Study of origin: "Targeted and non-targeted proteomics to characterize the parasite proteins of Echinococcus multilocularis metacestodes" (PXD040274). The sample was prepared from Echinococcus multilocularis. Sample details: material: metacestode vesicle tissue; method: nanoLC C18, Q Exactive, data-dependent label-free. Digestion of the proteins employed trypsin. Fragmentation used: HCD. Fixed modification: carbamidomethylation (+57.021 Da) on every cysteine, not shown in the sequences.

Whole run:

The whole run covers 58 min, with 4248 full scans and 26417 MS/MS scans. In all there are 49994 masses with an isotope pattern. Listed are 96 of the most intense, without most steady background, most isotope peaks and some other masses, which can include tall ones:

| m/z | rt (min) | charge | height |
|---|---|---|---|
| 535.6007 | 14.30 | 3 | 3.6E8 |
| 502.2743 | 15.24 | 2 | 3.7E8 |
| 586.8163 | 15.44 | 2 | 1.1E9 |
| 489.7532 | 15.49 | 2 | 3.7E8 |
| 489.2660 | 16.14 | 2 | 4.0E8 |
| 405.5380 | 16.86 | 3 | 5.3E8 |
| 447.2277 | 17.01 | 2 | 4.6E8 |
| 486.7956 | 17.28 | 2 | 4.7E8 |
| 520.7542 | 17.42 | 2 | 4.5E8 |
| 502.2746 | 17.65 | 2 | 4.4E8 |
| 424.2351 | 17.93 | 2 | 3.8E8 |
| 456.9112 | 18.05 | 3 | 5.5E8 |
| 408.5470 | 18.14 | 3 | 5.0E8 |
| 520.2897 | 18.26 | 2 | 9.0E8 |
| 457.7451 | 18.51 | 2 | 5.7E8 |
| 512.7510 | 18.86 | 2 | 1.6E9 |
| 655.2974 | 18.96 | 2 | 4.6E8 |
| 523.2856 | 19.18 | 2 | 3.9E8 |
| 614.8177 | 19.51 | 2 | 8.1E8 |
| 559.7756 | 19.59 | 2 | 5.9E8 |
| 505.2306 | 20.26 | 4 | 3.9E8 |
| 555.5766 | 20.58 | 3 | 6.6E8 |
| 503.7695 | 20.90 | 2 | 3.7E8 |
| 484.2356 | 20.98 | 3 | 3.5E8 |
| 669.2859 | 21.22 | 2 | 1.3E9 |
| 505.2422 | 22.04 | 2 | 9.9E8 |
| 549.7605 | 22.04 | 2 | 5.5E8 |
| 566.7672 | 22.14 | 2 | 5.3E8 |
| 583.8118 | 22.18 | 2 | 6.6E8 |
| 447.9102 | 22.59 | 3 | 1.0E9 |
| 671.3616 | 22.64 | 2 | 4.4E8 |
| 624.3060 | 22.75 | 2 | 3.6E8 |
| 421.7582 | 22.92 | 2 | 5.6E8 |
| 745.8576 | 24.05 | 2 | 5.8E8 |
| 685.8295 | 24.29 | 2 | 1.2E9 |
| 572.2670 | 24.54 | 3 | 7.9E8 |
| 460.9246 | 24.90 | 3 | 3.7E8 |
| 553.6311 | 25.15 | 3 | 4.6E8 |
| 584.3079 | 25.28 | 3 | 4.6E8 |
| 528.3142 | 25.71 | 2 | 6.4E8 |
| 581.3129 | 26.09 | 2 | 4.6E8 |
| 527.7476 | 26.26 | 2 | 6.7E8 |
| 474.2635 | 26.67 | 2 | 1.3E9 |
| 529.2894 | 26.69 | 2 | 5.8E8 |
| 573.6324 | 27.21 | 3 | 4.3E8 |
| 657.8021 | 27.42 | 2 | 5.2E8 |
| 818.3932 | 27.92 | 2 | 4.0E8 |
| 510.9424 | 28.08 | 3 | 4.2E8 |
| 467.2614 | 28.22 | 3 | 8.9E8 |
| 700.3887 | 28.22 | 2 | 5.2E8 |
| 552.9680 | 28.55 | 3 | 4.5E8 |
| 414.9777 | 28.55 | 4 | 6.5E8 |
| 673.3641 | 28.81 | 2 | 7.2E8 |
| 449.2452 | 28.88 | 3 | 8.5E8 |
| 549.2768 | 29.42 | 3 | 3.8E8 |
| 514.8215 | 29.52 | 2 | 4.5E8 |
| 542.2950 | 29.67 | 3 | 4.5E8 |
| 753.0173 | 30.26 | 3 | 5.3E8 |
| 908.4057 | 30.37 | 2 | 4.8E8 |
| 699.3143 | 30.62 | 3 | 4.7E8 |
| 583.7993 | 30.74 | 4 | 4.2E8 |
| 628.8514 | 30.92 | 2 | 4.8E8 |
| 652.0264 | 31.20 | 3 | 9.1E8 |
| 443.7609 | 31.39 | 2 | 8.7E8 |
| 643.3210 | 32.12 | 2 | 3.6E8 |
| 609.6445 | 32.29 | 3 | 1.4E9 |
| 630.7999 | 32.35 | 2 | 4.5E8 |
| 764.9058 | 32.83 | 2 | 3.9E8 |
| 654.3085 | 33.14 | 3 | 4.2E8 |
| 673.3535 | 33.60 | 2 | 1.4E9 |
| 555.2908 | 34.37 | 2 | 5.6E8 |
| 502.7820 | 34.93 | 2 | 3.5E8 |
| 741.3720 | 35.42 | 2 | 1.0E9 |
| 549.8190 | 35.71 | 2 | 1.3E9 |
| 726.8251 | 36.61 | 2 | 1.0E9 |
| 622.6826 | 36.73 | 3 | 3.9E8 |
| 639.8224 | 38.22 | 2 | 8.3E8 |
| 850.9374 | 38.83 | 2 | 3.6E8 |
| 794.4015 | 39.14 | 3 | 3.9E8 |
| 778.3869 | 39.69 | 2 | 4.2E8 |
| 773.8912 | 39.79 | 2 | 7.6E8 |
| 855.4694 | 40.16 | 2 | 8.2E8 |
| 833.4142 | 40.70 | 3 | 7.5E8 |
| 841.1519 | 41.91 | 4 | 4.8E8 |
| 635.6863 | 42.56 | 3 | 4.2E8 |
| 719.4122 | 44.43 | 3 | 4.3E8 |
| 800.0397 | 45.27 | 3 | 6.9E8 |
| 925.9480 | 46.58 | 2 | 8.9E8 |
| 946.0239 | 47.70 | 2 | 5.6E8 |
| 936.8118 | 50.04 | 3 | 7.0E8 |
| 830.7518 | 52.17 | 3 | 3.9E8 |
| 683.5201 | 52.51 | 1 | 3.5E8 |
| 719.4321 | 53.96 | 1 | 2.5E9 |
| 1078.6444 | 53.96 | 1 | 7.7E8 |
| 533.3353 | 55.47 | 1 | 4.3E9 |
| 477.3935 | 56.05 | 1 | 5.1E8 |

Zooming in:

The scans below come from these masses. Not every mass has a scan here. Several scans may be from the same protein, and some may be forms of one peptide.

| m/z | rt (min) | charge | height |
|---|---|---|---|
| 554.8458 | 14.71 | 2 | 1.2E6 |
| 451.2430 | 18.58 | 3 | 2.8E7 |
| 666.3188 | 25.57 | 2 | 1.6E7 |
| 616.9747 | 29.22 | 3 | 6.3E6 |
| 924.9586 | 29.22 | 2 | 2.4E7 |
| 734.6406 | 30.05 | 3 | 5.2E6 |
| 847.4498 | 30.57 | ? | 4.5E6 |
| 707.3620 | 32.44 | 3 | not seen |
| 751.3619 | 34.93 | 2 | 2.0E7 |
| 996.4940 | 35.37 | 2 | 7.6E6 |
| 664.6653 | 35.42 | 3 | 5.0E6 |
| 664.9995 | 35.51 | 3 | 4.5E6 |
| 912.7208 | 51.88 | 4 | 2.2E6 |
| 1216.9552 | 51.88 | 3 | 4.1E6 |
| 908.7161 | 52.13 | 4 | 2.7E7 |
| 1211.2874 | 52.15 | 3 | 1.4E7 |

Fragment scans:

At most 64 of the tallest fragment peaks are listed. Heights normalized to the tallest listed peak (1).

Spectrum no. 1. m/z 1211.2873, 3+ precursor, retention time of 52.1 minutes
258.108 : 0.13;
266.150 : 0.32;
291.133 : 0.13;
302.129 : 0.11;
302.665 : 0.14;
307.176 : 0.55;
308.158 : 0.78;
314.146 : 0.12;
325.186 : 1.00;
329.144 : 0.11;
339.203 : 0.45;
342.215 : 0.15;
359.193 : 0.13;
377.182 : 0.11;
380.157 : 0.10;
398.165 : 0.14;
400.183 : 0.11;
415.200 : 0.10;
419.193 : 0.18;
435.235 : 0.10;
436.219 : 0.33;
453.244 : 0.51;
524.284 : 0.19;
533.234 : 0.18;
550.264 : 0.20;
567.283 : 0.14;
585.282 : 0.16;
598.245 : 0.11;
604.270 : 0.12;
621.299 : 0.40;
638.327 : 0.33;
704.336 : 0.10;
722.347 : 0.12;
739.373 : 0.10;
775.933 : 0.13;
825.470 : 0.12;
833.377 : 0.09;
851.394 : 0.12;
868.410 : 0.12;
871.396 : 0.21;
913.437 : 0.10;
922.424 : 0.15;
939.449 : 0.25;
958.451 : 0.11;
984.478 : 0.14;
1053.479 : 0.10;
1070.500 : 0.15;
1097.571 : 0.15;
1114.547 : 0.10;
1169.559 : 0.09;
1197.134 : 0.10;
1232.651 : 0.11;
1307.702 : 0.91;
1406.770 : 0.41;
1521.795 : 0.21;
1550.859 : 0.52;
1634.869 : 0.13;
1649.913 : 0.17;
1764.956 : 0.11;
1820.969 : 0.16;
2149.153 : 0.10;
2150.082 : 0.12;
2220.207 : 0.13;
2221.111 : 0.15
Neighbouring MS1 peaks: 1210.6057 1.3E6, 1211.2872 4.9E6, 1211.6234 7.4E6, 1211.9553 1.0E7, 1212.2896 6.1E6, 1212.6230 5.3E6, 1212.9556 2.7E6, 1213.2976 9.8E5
Putative peptide: NPLQNATEAMVAAQEWLDVPLLIRPEEMIDPK
ID confidence: fairly high
Peak assignments:
ion	m/z
y3	359.193
y8	958.451
y9	1114.547
y13	1550.859
y13^2	775.933
y14	1649.913
y14^2	825.470
y15	1764.956
b3	325.186
b4	453.244
b5	567.283
b6	638.327
b7	739.373
b8	868.410
b9	939.449
b10	1070.500
b11	1169.559
b3-H2O	307.176
b3-NH3	308.158
b4-H2O	435.235
b4-NH3	436.219
b5-NH3	550.264
b6-NH3	621.299
b7-NH3	722.347
b8-NH3	851.394
b9-NH3	922.424
b10-NH3	1053.479
internal QE	258.108
internal QNA	314.146
internal AQE	329.144
internal PLQ	339.203
internal AAQE	400.183
internal WLD	415.200
internal PLQNA	524.284

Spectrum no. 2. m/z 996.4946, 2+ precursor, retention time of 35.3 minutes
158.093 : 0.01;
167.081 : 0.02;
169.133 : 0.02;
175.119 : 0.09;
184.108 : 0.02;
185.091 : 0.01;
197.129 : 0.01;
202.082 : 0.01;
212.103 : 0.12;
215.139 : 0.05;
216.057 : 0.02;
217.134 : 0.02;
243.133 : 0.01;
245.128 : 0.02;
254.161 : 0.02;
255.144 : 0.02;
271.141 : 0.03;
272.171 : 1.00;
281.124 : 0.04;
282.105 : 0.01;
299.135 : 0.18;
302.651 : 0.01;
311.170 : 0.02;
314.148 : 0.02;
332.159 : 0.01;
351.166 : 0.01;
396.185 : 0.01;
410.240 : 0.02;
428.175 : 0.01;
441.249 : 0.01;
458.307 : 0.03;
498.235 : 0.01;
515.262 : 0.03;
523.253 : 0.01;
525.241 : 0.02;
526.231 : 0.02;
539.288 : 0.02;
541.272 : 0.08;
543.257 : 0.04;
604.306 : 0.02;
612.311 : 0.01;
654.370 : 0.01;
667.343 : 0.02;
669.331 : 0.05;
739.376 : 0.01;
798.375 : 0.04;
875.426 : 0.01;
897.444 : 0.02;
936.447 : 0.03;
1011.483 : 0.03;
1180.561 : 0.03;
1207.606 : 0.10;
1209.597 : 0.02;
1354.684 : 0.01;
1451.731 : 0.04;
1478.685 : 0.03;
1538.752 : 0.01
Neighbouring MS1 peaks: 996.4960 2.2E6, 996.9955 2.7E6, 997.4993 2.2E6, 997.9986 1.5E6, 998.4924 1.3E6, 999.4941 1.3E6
Putative peptide: EIPNSPFPVNVEGAPGDPR
ID confidence: high
Peak assignments:
ion	m/z
y1	175.119
y2	272.171
y6	612.311
y7	669.331
y8	798.375
y9	897.444
y10	1011.483
y12	1207.606
y12^2	604.306
y13	1354.684
y15	1538.752
y17^2	875.426
b2	243.133
b14	1451.731
y1-NH3	158.093
y2-H2O	254.161
y2-NH3	255.144
b5-H2O	523.253
a2	215.139
internal SP-H2O	167.081
internal PV-CO	169.133
internal PN-CO	184.108
internal SP	185.091
internal PV	197.129
internal NS	202.082
internal PN	212.103
internal PF-CO	217.134
internal PF	245.128
internal PNS-H2O	281.124
internal PNS	299.135
internal PVN	311.170
internal SPF-H2O	314.148
internal SPF	332.159
internal PNSP	396.185
internal PVNV	410.240
internal PFPV	441.249
internal PNSPF	543.257

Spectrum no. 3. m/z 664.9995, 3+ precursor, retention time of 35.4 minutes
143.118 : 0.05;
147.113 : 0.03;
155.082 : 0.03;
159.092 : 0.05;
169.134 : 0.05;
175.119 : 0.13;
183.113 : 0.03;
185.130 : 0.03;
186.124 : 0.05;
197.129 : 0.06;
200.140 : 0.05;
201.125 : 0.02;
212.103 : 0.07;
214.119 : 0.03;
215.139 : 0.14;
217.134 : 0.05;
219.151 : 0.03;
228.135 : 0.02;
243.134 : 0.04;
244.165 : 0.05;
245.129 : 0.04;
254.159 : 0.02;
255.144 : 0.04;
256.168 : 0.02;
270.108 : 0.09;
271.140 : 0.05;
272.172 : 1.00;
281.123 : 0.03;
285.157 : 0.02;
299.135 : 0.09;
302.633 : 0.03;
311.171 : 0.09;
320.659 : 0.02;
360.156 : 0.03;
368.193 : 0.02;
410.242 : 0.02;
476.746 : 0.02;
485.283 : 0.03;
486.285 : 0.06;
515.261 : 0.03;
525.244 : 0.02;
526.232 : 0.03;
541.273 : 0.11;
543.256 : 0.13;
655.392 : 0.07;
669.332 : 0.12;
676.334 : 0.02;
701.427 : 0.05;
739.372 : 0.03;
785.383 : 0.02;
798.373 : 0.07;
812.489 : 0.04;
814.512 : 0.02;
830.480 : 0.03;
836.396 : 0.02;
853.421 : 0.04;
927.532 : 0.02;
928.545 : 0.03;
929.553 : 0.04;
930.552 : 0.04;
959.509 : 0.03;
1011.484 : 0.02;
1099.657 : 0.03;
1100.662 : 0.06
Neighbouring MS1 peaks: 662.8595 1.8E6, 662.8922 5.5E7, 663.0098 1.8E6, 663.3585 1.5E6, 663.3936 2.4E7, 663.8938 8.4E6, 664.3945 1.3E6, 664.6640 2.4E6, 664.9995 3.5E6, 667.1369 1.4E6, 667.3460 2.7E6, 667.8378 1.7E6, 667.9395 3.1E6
Putative peptide: EIPNSPFPVNVEGAPGDPR at M+1
ID confidence: fairly high
Peak assignments:
ion	m/z
y1	175.119
y2	272.172
y5	541.273
y5^2	271.140
y7	669.332
y8	798.373
y10	1011.484
b2	243.134
b7	785.383
y2-H2O	254.159
y2-NH3	255.144
a2	215.139
internal PG	155.082
internal PV-CO	169.134
internal VN-CO	186.124
internal PV	197.129
internal PN	212.103
internal VN	214.119
internal PF-CO	217.134
internal PF	245.129
internal PGD	270.108
internal PNS-H2O	281.123
internal PNS	299.135
internal PVN	311.171
internal PVNV	410.242
internal PNSPF	543.256

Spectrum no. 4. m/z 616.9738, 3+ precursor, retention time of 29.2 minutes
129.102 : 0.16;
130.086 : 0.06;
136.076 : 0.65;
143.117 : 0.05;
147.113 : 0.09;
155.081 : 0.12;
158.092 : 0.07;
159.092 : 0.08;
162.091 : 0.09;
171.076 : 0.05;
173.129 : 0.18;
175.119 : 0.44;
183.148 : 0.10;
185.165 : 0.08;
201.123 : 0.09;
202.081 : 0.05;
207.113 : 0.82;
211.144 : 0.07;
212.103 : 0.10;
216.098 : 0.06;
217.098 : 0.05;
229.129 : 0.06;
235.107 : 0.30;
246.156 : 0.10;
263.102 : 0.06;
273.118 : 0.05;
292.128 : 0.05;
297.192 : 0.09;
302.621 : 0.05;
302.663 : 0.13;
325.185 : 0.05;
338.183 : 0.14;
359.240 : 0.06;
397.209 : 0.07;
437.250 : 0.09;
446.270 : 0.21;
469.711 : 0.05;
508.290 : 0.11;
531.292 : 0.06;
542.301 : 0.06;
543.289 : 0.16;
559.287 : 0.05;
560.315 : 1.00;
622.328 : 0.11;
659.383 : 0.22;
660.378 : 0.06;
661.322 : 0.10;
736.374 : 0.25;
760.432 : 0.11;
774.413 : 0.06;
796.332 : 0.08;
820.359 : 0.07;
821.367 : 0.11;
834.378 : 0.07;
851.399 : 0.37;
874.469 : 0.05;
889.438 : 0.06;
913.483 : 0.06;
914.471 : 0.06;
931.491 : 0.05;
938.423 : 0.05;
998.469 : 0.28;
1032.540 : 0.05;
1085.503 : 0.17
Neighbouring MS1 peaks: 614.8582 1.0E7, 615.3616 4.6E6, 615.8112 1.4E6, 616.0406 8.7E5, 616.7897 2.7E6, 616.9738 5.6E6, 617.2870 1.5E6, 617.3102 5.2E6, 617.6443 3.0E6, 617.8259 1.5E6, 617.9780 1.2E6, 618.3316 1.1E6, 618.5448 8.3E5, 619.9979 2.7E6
Putative peptide: AYGPGLEETGNTVNSIAR
ID confidence: high
Peak assignments:
ion	m/z
y1	175.119
y2	246.156
y3	359.240
y4	446.270
y5	560.315
y6	659.383
y7	760.432
y8	874.469
y9	931.491
y10	1032.540
y17^2	889.438
b2	235.107
b3	292.128
b6	559.287
y1-NH3	158.092
y2-NH3	229.129
y5-H2O	542.301
y5-NH3	543.289
y9-H2O	913.483
y9-NH3	914.471
b2-H2O	217.098
a2	207.113
a6	531.292
internal GP	155.081
internal TV-CO	173.129
internal TV	201.123
internal NS	202.081
internal GPG	212.103
internal NT	216.098
internal TGN	273.118
internal GPGL	325.185
internal PGLE	397.209
immonium Y	136.076
Looks chimeric with: FSFDNNAVYR (2+, m/z 616.79): y2 338.183, y3 437.250, y4 508.290, y5 622.328, y6 736.374, y7 851.399, y8 998.469, y9 1085.503

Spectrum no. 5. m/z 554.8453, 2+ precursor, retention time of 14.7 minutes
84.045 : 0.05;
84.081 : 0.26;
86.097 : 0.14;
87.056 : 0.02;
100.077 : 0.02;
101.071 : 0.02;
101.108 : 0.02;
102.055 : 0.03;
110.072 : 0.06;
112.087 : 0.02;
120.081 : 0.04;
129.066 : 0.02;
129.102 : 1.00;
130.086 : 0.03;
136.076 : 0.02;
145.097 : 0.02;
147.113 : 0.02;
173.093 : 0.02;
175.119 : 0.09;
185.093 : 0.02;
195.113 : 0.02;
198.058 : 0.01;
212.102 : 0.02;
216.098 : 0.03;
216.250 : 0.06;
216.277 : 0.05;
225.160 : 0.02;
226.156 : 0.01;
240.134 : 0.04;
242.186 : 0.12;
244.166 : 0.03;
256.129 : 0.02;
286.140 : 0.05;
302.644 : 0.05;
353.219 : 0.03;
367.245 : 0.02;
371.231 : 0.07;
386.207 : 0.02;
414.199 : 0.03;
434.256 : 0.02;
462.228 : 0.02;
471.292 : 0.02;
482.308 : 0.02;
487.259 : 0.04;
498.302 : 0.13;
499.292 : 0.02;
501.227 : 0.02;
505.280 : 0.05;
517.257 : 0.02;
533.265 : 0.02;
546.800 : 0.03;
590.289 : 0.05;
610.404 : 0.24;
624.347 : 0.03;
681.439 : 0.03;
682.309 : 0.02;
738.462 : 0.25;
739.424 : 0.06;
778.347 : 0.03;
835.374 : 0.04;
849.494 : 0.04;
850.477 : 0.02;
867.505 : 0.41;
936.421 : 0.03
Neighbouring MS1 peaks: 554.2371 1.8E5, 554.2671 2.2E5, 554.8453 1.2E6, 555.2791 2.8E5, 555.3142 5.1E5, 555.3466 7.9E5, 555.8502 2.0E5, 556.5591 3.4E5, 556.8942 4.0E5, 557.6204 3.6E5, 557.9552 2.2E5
Putative peptide: LKEGAPLRPK
ID confidence: high
Peak assignments:
ion	m/z
y1	147.113
y2	244.166
y5	610.404
y6	681.439
y7	738.462
y8	867.505
y8^2	434.256
y9^2	498.302
b2	242.186
b3	371.231
b5	499.292
y1-H2O	129.102
y1-NH3	130.086
y2-H2O	226.156
y8-H2O	849.494
y8-NH3	850.477
b2-NH3	225.160
b3-H2O	353.219
a5	471.292
internal PLR	367.245
internal KEGA	386.207
immonium E-H2O	84.045
immonium K-NH3	84.081
immonium L/I	86.097
immonium K	101.108
immonium E	102.055
immonium R-NH3	112.087

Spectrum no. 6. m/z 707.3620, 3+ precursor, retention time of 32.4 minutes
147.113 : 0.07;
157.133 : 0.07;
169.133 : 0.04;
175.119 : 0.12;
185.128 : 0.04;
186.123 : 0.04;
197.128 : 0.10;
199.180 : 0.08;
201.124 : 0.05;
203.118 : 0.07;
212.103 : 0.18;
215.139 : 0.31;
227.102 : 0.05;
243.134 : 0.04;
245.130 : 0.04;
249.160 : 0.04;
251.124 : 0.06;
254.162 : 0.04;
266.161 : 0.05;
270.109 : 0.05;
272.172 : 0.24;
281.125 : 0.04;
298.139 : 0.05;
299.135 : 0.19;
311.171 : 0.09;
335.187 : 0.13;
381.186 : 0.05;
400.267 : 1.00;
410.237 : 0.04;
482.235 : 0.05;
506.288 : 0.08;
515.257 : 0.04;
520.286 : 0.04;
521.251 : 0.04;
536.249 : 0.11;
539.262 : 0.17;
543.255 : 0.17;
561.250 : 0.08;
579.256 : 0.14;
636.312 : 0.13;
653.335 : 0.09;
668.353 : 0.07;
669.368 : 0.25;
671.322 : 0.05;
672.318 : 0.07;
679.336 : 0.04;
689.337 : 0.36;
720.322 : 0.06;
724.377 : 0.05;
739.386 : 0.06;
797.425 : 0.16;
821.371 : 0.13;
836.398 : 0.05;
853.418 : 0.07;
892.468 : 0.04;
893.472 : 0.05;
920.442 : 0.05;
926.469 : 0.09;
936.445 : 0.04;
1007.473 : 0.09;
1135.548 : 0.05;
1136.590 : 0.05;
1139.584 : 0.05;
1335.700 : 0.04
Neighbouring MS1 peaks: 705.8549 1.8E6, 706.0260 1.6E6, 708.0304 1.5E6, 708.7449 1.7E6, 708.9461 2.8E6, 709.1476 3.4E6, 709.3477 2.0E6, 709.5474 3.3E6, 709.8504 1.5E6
Compared with scan 2, the neutral mass is about 128.09 Da heavier. Recurring here: that scan's b2. Shifted by that mass: that scan's y2 to 400.267 (y3 here), y7 to 797.425 (y8 here), y8 to 926.469 (y9 here), y10 to 1139.584 (y11 here), y12 to 1335.700 (y13 here).
Putative peptide: EIPNSPFPVNVEGAPGDPRK
ID confidence: fairly high
Peak assignments:
ion	m/z
y1	147.113
y3	400.267
y6	669.368
y6^2	335.187
y8	797.425
y9	926.469
y11	1139.584
y13	1335.700
y13^2	668.353
b2	243.134
a2	215.139
internal PGD	270.109
internal PNS-H2O	281.125
internal PNS	299.135
internal PVN	311.171
internal PVNV	410.237
internal PNSPF	543.255

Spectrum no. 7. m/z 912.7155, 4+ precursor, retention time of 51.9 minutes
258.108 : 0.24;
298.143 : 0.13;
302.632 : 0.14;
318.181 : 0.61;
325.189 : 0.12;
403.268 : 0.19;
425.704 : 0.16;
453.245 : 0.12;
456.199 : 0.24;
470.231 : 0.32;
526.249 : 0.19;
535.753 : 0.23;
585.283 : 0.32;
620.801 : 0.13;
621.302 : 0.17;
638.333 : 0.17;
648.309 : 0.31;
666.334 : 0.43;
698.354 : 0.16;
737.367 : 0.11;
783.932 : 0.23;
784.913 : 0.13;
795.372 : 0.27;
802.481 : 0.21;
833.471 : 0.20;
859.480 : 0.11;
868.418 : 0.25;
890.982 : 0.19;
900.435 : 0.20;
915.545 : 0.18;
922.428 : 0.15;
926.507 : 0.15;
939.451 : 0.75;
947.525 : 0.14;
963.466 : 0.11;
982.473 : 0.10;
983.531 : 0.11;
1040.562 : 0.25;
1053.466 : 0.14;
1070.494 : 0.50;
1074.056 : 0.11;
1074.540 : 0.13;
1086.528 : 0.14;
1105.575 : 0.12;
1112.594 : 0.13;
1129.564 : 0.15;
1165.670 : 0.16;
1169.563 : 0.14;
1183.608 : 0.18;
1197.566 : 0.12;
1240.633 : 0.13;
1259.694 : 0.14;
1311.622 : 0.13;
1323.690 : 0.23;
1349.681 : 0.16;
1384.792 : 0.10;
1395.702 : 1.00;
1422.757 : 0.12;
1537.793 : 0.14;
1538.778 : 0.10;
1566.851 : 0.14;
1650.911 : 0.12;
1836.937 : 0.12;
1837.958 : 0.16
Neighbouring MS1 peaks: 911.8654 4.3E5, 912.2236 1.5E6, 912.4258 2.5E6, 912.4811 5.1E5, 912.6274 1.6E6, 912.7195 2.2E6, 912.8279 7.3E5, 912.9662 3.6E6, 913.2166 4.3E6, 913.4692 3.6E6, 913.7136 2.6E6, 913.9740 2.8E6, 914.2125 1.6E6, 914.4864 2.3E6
Relative to scan 1, this peptide measures about 15.99 Da heavier. Shared peaks include that scan's b3, b4, b6, b8, b9, b10 and b11. Moved by the same mass, divided by the ion's charge: that scan's y13 to 1566.851, y13^2 to 783.932, y14^2 to 833.471.
Putative peptide: NPLQNATEAMVAAQEWLDVPLLIRPEEM[Oxidation]IDPK
ID confidence: fairly high
Peak assignments:
ion	m/z
y13	1566.851
y13^2	783.932
y14^2	833.471
y15^2	890.982
y16^2	947.525
y17^2	1040.562
b3	325.189
b4	453.245
b6	638.333
b8	868.418
b9	939.451
b10	1070.494
b11	1169.563
b13	1311.622
b6-NH3	621.302
b9-NH3	922.428
b10-NH3	1053.466

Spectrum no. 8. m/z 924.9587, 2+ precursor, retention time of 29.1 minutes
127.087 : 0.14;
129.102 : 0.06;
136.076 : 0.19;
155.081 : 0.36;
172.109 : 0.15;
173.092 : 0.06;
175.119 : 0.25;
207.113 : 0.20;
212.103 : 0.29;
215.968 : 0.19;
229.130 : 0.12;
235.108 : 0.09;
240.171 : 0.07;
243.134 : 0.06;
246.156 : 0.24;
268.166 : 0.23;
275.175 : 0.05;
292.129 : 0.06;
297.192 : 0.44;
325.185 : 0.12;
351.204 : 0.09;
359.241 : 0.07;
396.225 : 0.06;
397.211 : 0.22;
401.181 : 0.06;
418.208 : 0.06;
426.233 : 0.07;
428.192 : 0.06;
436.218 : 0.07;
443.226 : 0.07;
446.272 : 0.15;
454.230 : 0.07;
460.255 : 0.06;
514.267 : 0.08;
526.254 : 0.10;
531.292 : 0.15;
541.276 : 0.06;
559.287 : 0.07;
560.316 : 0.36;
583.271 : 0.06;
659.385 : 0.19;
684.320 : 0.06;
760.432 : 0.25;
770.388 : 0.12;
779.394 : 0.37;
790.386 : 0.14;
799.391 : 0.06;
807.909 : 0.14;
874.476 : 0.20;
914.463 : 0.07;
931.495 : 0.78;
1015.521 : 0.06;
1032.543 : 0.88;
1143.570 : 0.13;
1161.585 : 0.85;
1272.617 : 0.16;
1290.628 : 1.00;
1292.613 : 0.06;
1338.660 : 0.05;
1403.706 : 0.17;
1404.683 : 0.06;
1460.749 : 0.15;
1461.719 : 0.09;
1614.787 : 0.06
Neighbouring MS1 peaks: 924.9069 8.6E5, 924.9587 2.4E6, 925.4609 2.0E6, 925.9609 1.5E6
The same neutral mass as scan 4, at another charge and at about the same time. Recurring here: that scan's y3, y4, y5, y6, y7, y8, y9 and y10.
Putative peptide: AYGPGLEETGNTVNSIAR
ID confidence: high
Peak assignments:
ion	m/z
y1	175.119
y2	246.156
y3	359.241
y4	446.272
y5	560.316
y6	659.385
y7	760.432
y8	874.476
y9	931.495
y10	1032.543
y11	1161.585
y12	1290.628
y13	1403.706
y15^2	779.394
y16^2	807.909
b2	235.108
b3	292.129
b6	559.287
y2-NH3	229.130
y9-NH3	914.463
y10-NH3	1015.521
y11-H2O	1143.570
y12-H2O	1272.617
y15-H2O^2	770.388
y16-NH3^2	799.391
b5-H2O	428.192
b6-H2O	541.276
a2	207.113
a6	531.292
internal GP-CO	127.087
internal GP	155.081
internal GPG	212.103
internal LE	243.134
internal PGL	268.166
internal GPGL	325.185
internal PGLE	397.211
internal PGLEE	526.254
immonium Y	136.076

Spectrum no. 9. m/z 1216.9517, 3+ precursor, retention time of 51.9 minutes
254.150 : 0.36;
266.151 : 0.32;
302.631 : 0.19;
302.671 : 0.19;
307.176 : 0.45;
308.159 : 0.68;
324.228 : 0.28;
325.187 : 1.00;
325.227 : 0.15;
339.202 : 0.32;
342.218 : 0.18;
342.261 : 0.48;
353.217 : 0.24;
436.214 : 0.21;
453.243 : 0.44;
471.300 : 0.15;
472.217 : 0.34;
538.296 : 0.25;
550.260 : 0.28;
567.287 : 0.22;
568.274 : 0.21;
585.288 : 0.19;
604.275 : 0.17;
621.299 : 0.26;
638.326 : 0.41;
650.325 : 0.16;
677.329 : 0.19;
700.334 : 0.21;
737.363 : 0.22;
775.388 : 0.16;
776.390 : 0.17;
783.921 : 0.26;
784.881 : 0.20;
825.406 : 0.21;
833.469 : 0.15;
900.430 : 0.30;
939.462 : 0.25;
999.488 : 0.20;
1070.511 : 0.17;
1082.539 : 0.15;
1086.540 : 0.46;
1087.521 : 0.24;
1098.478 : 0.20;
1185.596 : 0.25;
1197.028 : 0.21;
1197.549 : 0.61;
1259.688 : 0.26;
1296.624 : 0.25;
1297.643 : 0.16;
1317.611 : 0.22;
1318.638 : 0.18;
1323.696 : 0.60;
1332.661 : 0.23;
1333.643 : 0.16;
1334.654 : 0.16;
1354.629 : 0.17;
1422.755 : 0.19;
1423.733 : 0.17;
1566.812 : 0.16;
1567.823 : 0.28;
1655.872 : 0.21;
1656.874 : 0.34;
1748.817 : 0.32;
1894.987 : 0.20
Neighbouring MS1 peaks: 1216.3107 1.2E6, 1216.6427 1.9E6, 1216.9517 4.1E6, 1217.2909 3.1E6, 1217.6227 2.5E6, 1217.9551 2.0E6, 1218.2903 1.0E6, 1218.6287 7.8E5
Putative peptide: NPLQNATEAMVAAQEWLDVPLLIRPEEM[Oxidation]IDPK at M+1
ID confidence: fairly high
Peak assignments:
ion	m/z
y13^2	783.921
y14^2	833.469
b3	325.187
b4	453.243
b5	567.287
b6	638.326
b9	939.462
b10	1070.511
b3-H2O	307.176
b3-NH3	308.159
b4-NH3	436.214
b5-NH3	550.260
b6-NH3	621.299
internal PLL	324.228
internal PLQ	339.202

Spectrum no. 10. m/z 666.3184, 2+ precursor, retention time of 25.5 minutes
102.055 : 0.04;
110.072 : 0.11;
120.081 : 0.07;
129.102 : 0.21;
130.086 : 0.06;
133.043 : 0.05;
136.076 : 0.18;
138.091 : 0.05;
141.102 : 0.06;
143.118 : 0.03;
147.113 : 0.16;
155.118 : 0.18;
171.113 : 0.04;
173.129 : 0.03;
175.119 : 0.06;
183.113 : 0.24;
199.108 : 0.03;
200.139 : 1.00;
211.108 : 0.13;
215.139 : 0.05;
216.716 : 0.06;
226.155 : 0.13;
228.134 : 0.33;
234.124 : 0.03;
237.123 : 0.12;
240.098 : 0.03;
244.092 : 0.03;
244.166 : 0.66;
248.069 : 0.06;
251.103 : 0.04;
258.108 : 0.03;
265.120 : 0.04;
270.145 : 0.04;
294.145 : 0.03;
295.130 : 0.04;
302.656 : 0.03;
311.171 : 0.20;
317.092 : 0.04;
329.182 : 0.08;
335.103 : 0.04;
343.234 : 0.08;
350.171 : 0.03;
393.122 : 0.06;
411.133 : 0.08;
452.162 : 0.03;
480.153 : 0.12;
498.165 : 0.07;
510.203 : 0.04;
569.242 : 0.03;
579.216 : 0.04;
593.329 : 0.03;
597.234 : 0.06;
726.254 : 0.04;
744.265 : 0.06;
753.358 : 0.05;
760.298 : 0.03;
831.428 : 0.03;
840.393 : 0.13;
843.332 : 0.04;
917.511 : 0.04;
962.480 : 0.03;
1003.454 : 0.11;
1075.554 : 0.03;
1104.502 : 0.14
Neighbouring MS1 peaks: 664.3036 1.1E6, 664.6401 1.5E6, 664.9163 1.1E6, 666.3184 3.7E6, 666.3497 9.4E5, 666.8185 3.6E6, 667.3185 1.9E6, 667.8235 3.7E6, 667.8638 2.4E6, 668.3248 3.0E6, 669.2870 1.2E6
Putative peptide: NLTYSCSYVPK
ID confidence: high
Peak assignments:
ion	m/z
y1	147.113
y2	244.166
y3	343.234
y5	593.329
y6	753.358
y7	840.393
y8	1003.454
y9	1104.502
b2	228.134
b3	329.182
y1-H2O	129.102
y1-NH3	130.086
y2-H2O	226.155
b2-NH3	211.108
b3-H2O	311.171
a2	200.139
internal LT	215.139
internal TY-CO	237.123
internal SC	248.069
internal YS	251.103
internal TY	265.120
internal SCS-H2O	317.092
internal SCS	335.103
internal SYV	350.171
internal YSC-H2O	393.122
internal YSC	411.133
internal YSCS	498.165
internal CSYV	510.203
immonium C(cam)	133.043
immonium Y	136.076

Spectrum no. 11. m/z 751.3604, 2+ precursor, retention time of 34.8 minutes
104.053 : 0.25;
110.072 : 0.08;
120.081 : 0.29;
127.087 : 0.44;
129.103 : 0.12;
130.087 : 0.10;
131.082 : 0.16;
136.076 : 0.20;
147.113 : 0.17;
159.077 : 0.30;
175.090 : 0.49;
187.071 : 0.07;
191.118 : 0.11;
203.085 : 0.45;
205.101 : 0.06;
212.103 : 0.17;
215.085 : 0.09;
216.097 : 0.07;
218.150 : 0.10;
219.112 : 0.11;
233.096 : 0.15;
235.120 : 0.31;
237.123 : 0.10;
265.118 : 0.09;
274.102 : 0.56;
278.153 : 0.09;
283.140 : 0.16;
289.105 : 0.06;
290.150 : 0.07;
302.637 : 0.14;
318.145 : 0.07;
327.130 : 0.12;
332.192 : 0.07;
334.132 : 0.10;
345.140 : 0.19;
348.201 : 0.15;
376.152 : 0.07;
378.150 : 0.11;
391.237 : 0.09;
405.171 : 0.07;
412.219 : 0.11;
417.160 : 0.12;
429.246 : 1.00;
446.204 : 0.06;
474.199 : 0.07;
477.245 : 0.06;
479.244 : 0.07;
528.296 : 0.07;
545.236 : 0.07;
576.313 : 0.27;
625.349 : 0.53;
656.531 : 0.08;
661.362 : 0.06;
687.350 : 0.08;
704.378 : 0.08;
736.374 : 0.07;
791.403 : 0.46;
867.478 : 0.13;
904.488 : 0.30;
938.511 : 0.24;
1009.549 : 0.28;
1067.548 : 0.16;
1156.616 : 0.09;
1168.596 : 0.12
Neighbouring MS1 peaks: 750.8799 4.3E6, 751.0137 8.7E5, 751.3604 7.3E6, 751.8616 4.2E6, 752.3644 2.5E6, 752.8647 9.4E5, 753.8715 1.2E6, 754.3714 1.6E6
Putative peptide: AMMTYLSQFPNAK
ID confidence: high
Peak assignments:
ion	m/z
y1	147.113
y2	218.150
y3	332.192
y4	429.246
y5	576.313
y6	704.378
y7	791.403
y8	904.488
y9	1067.548
y10	1168.596
b2	203.085
y1-H2O	129.103
y1-NH3	130.087
y4-NH3	412.219
y6-NH3	687.350
b4-H2O	417.160
a2	175.090
internal MT-CO	205.101
internal PN	212.103
internal MT-H2O	215.085
internal SQ	216.097
internal MT	233.096
internal TY-CO	237.123
internal TY	265.118
internal PNA	283.140
immonium M	104.053
immonium F	120.081
immonium Y	136.076

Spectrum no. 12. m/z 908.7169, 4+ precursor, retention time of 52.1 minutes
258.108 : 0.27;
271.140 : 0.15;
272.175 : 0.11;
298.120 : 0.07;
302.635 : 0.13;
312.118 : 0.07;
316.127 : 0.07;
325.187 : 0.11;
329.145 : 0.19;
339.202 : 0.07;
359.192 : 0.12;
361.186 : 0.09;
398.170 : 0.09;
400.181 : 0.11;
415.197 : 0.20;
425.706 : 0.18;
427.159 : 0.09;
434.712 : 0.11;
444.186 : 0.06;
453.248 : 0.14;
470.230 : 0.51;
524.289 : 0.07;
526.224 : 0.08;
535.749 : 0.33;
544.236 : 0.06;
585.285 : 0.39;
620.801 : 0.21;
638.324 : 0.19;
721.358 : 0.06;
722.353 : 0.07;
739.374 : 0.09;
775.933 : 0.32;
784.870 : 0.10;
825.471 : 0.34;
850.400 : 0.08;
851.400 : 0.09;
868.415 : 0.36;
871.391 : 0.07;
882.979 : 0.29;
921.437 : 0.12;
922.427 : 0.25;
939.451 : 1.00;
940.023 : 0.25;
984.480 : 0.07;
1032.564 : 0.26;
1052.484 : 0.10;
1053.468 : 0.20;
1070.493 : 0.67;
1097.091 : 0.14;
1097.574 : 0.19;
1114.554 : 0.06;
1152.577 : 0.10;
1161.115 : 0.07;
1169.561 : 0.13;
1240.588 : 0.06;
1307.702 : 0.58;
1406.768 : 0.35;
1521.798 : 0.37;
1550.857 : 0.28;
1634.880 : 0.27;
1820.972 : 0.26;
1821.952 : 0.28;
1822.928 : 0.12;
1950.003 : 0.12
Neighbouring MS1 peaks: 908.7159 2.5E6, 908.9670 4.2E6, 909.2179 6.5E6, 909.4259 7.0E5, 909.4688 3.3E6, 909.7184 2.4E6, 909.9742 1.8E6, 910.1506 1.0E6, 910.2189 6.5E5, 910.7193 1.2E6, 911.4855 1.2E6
Same neutral mass as scan 1, in a different charge state and at about the same time. The peaks in common include scan 1's b9, b10, b11, y3, y9, y13, y13^2 and y14^2.
Putative peptide: NPLQNATEAMVAAQEWLDVPLLIRPEEMIDPK
ID confidence: medium
Alternative assignments: PNLQNATEAMVAAQEWLDVPLLIRPEEMIDPK (very low)
Peak assignments, assuming the first:
ion	m/z
y3	359.192
y9	1114.554
y13	1550.857
y13^2	775.933
y14^2	825.471
y15^2	882.979
y17^2	1032.564
y18^2	1097.091
y19^2	1161.115
b3	325.187
b4	453.248
b6	638.324
b7	739.374
b8	868.415
b9	939.451
b10	1070.493
b11	1169.561
b12	1240.588
b7-H2O	721.358
b8-H2O	850.400
b9-H2O	921.437
b9-NH3	922.427
b10-H2O	1052.484
b10-NH3	1053.468
internal QE	258.108
internal AAQ	271.140
internal EW-H2O	298.120
internal EW	316.127
internal AQE	329.145
internal PLQ	339.202
internal AAQE	400.181
internal WLD	415.197
internal QEW	444.186
internal EWLD	544.236

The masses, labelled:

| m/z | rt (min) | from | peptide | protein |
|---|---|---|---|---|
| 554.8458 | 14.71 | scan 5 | LKEGAPLRPK | Filamin (A0A068YFL8) |
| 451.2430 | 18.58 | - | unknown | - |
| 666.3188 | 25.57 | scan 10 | NLTYSCSYVPK | Filamin (A0A068YFL8) |
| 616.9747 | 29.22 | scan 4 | AYGPGLEETGNTVNSIAR | Filamin (A0A068YFL8) |
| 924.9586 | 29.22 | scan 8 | AYGPGLEETGNTVNSIAR | Filamin (A0A068YFL8) |
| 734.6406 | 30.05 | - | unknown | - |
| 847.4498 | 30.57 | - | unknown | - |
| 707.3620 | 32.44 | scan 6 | EIPNSPFPVNVEGAPGDPRK | Filamin (A0A068YFL8) |
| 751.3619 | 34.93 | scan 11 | AMMTYLSQFPNAK | Filamin (A0A068YFL8) |
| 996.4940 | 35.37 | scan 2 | EIPNSPFPVNVEGAPGDPR | Filamin (A0A068YFL8) |
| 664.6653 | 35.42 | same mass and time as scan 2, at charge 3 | EIPNSPFPVNVEGAPGDPR | Filamin (A0A068YFL8) |
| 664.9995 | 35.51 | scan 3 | EIPNSPFPVNVEGAPGDPR at M+1 | Filamin (A0A068YFL8) |
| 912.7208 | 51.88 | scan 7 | NPLQNATEAMVAAQEWLDVPLLIRPEEM[Oxidation]IDPK | Filamin (A0A068YFL8) |
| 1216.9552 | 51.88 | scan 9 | NPLQNATEAMVAAQEWLDVPLLIRPEEM[Oxidation]IDPK at M+1 | Filamin (A0A068YFL8) |
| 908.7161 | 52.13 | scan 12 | NPLQNATEAMVAAQEWLDVPLLIRPEEMIDPK (uncertain) | Filamin (A0A068YFL8), if the peptide is right |
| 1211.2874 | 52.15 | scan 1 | NPLQNATEAMVAAQEWLDVPLLIRPEEMIDPK | Filamin (A0A068YFL8) |

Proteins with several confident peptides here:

- Scans 1, 2, 3, 4, 5, 6, 7, 8, 9, 10 and 11: 7 peptides of Filamin (EmuJ_000859700, A0A068YFL8). These scans cover residues 197-228, 233-255, 263-280, 316-326 and 341-360 of its 2346 residues. Scan 12 may belong here too.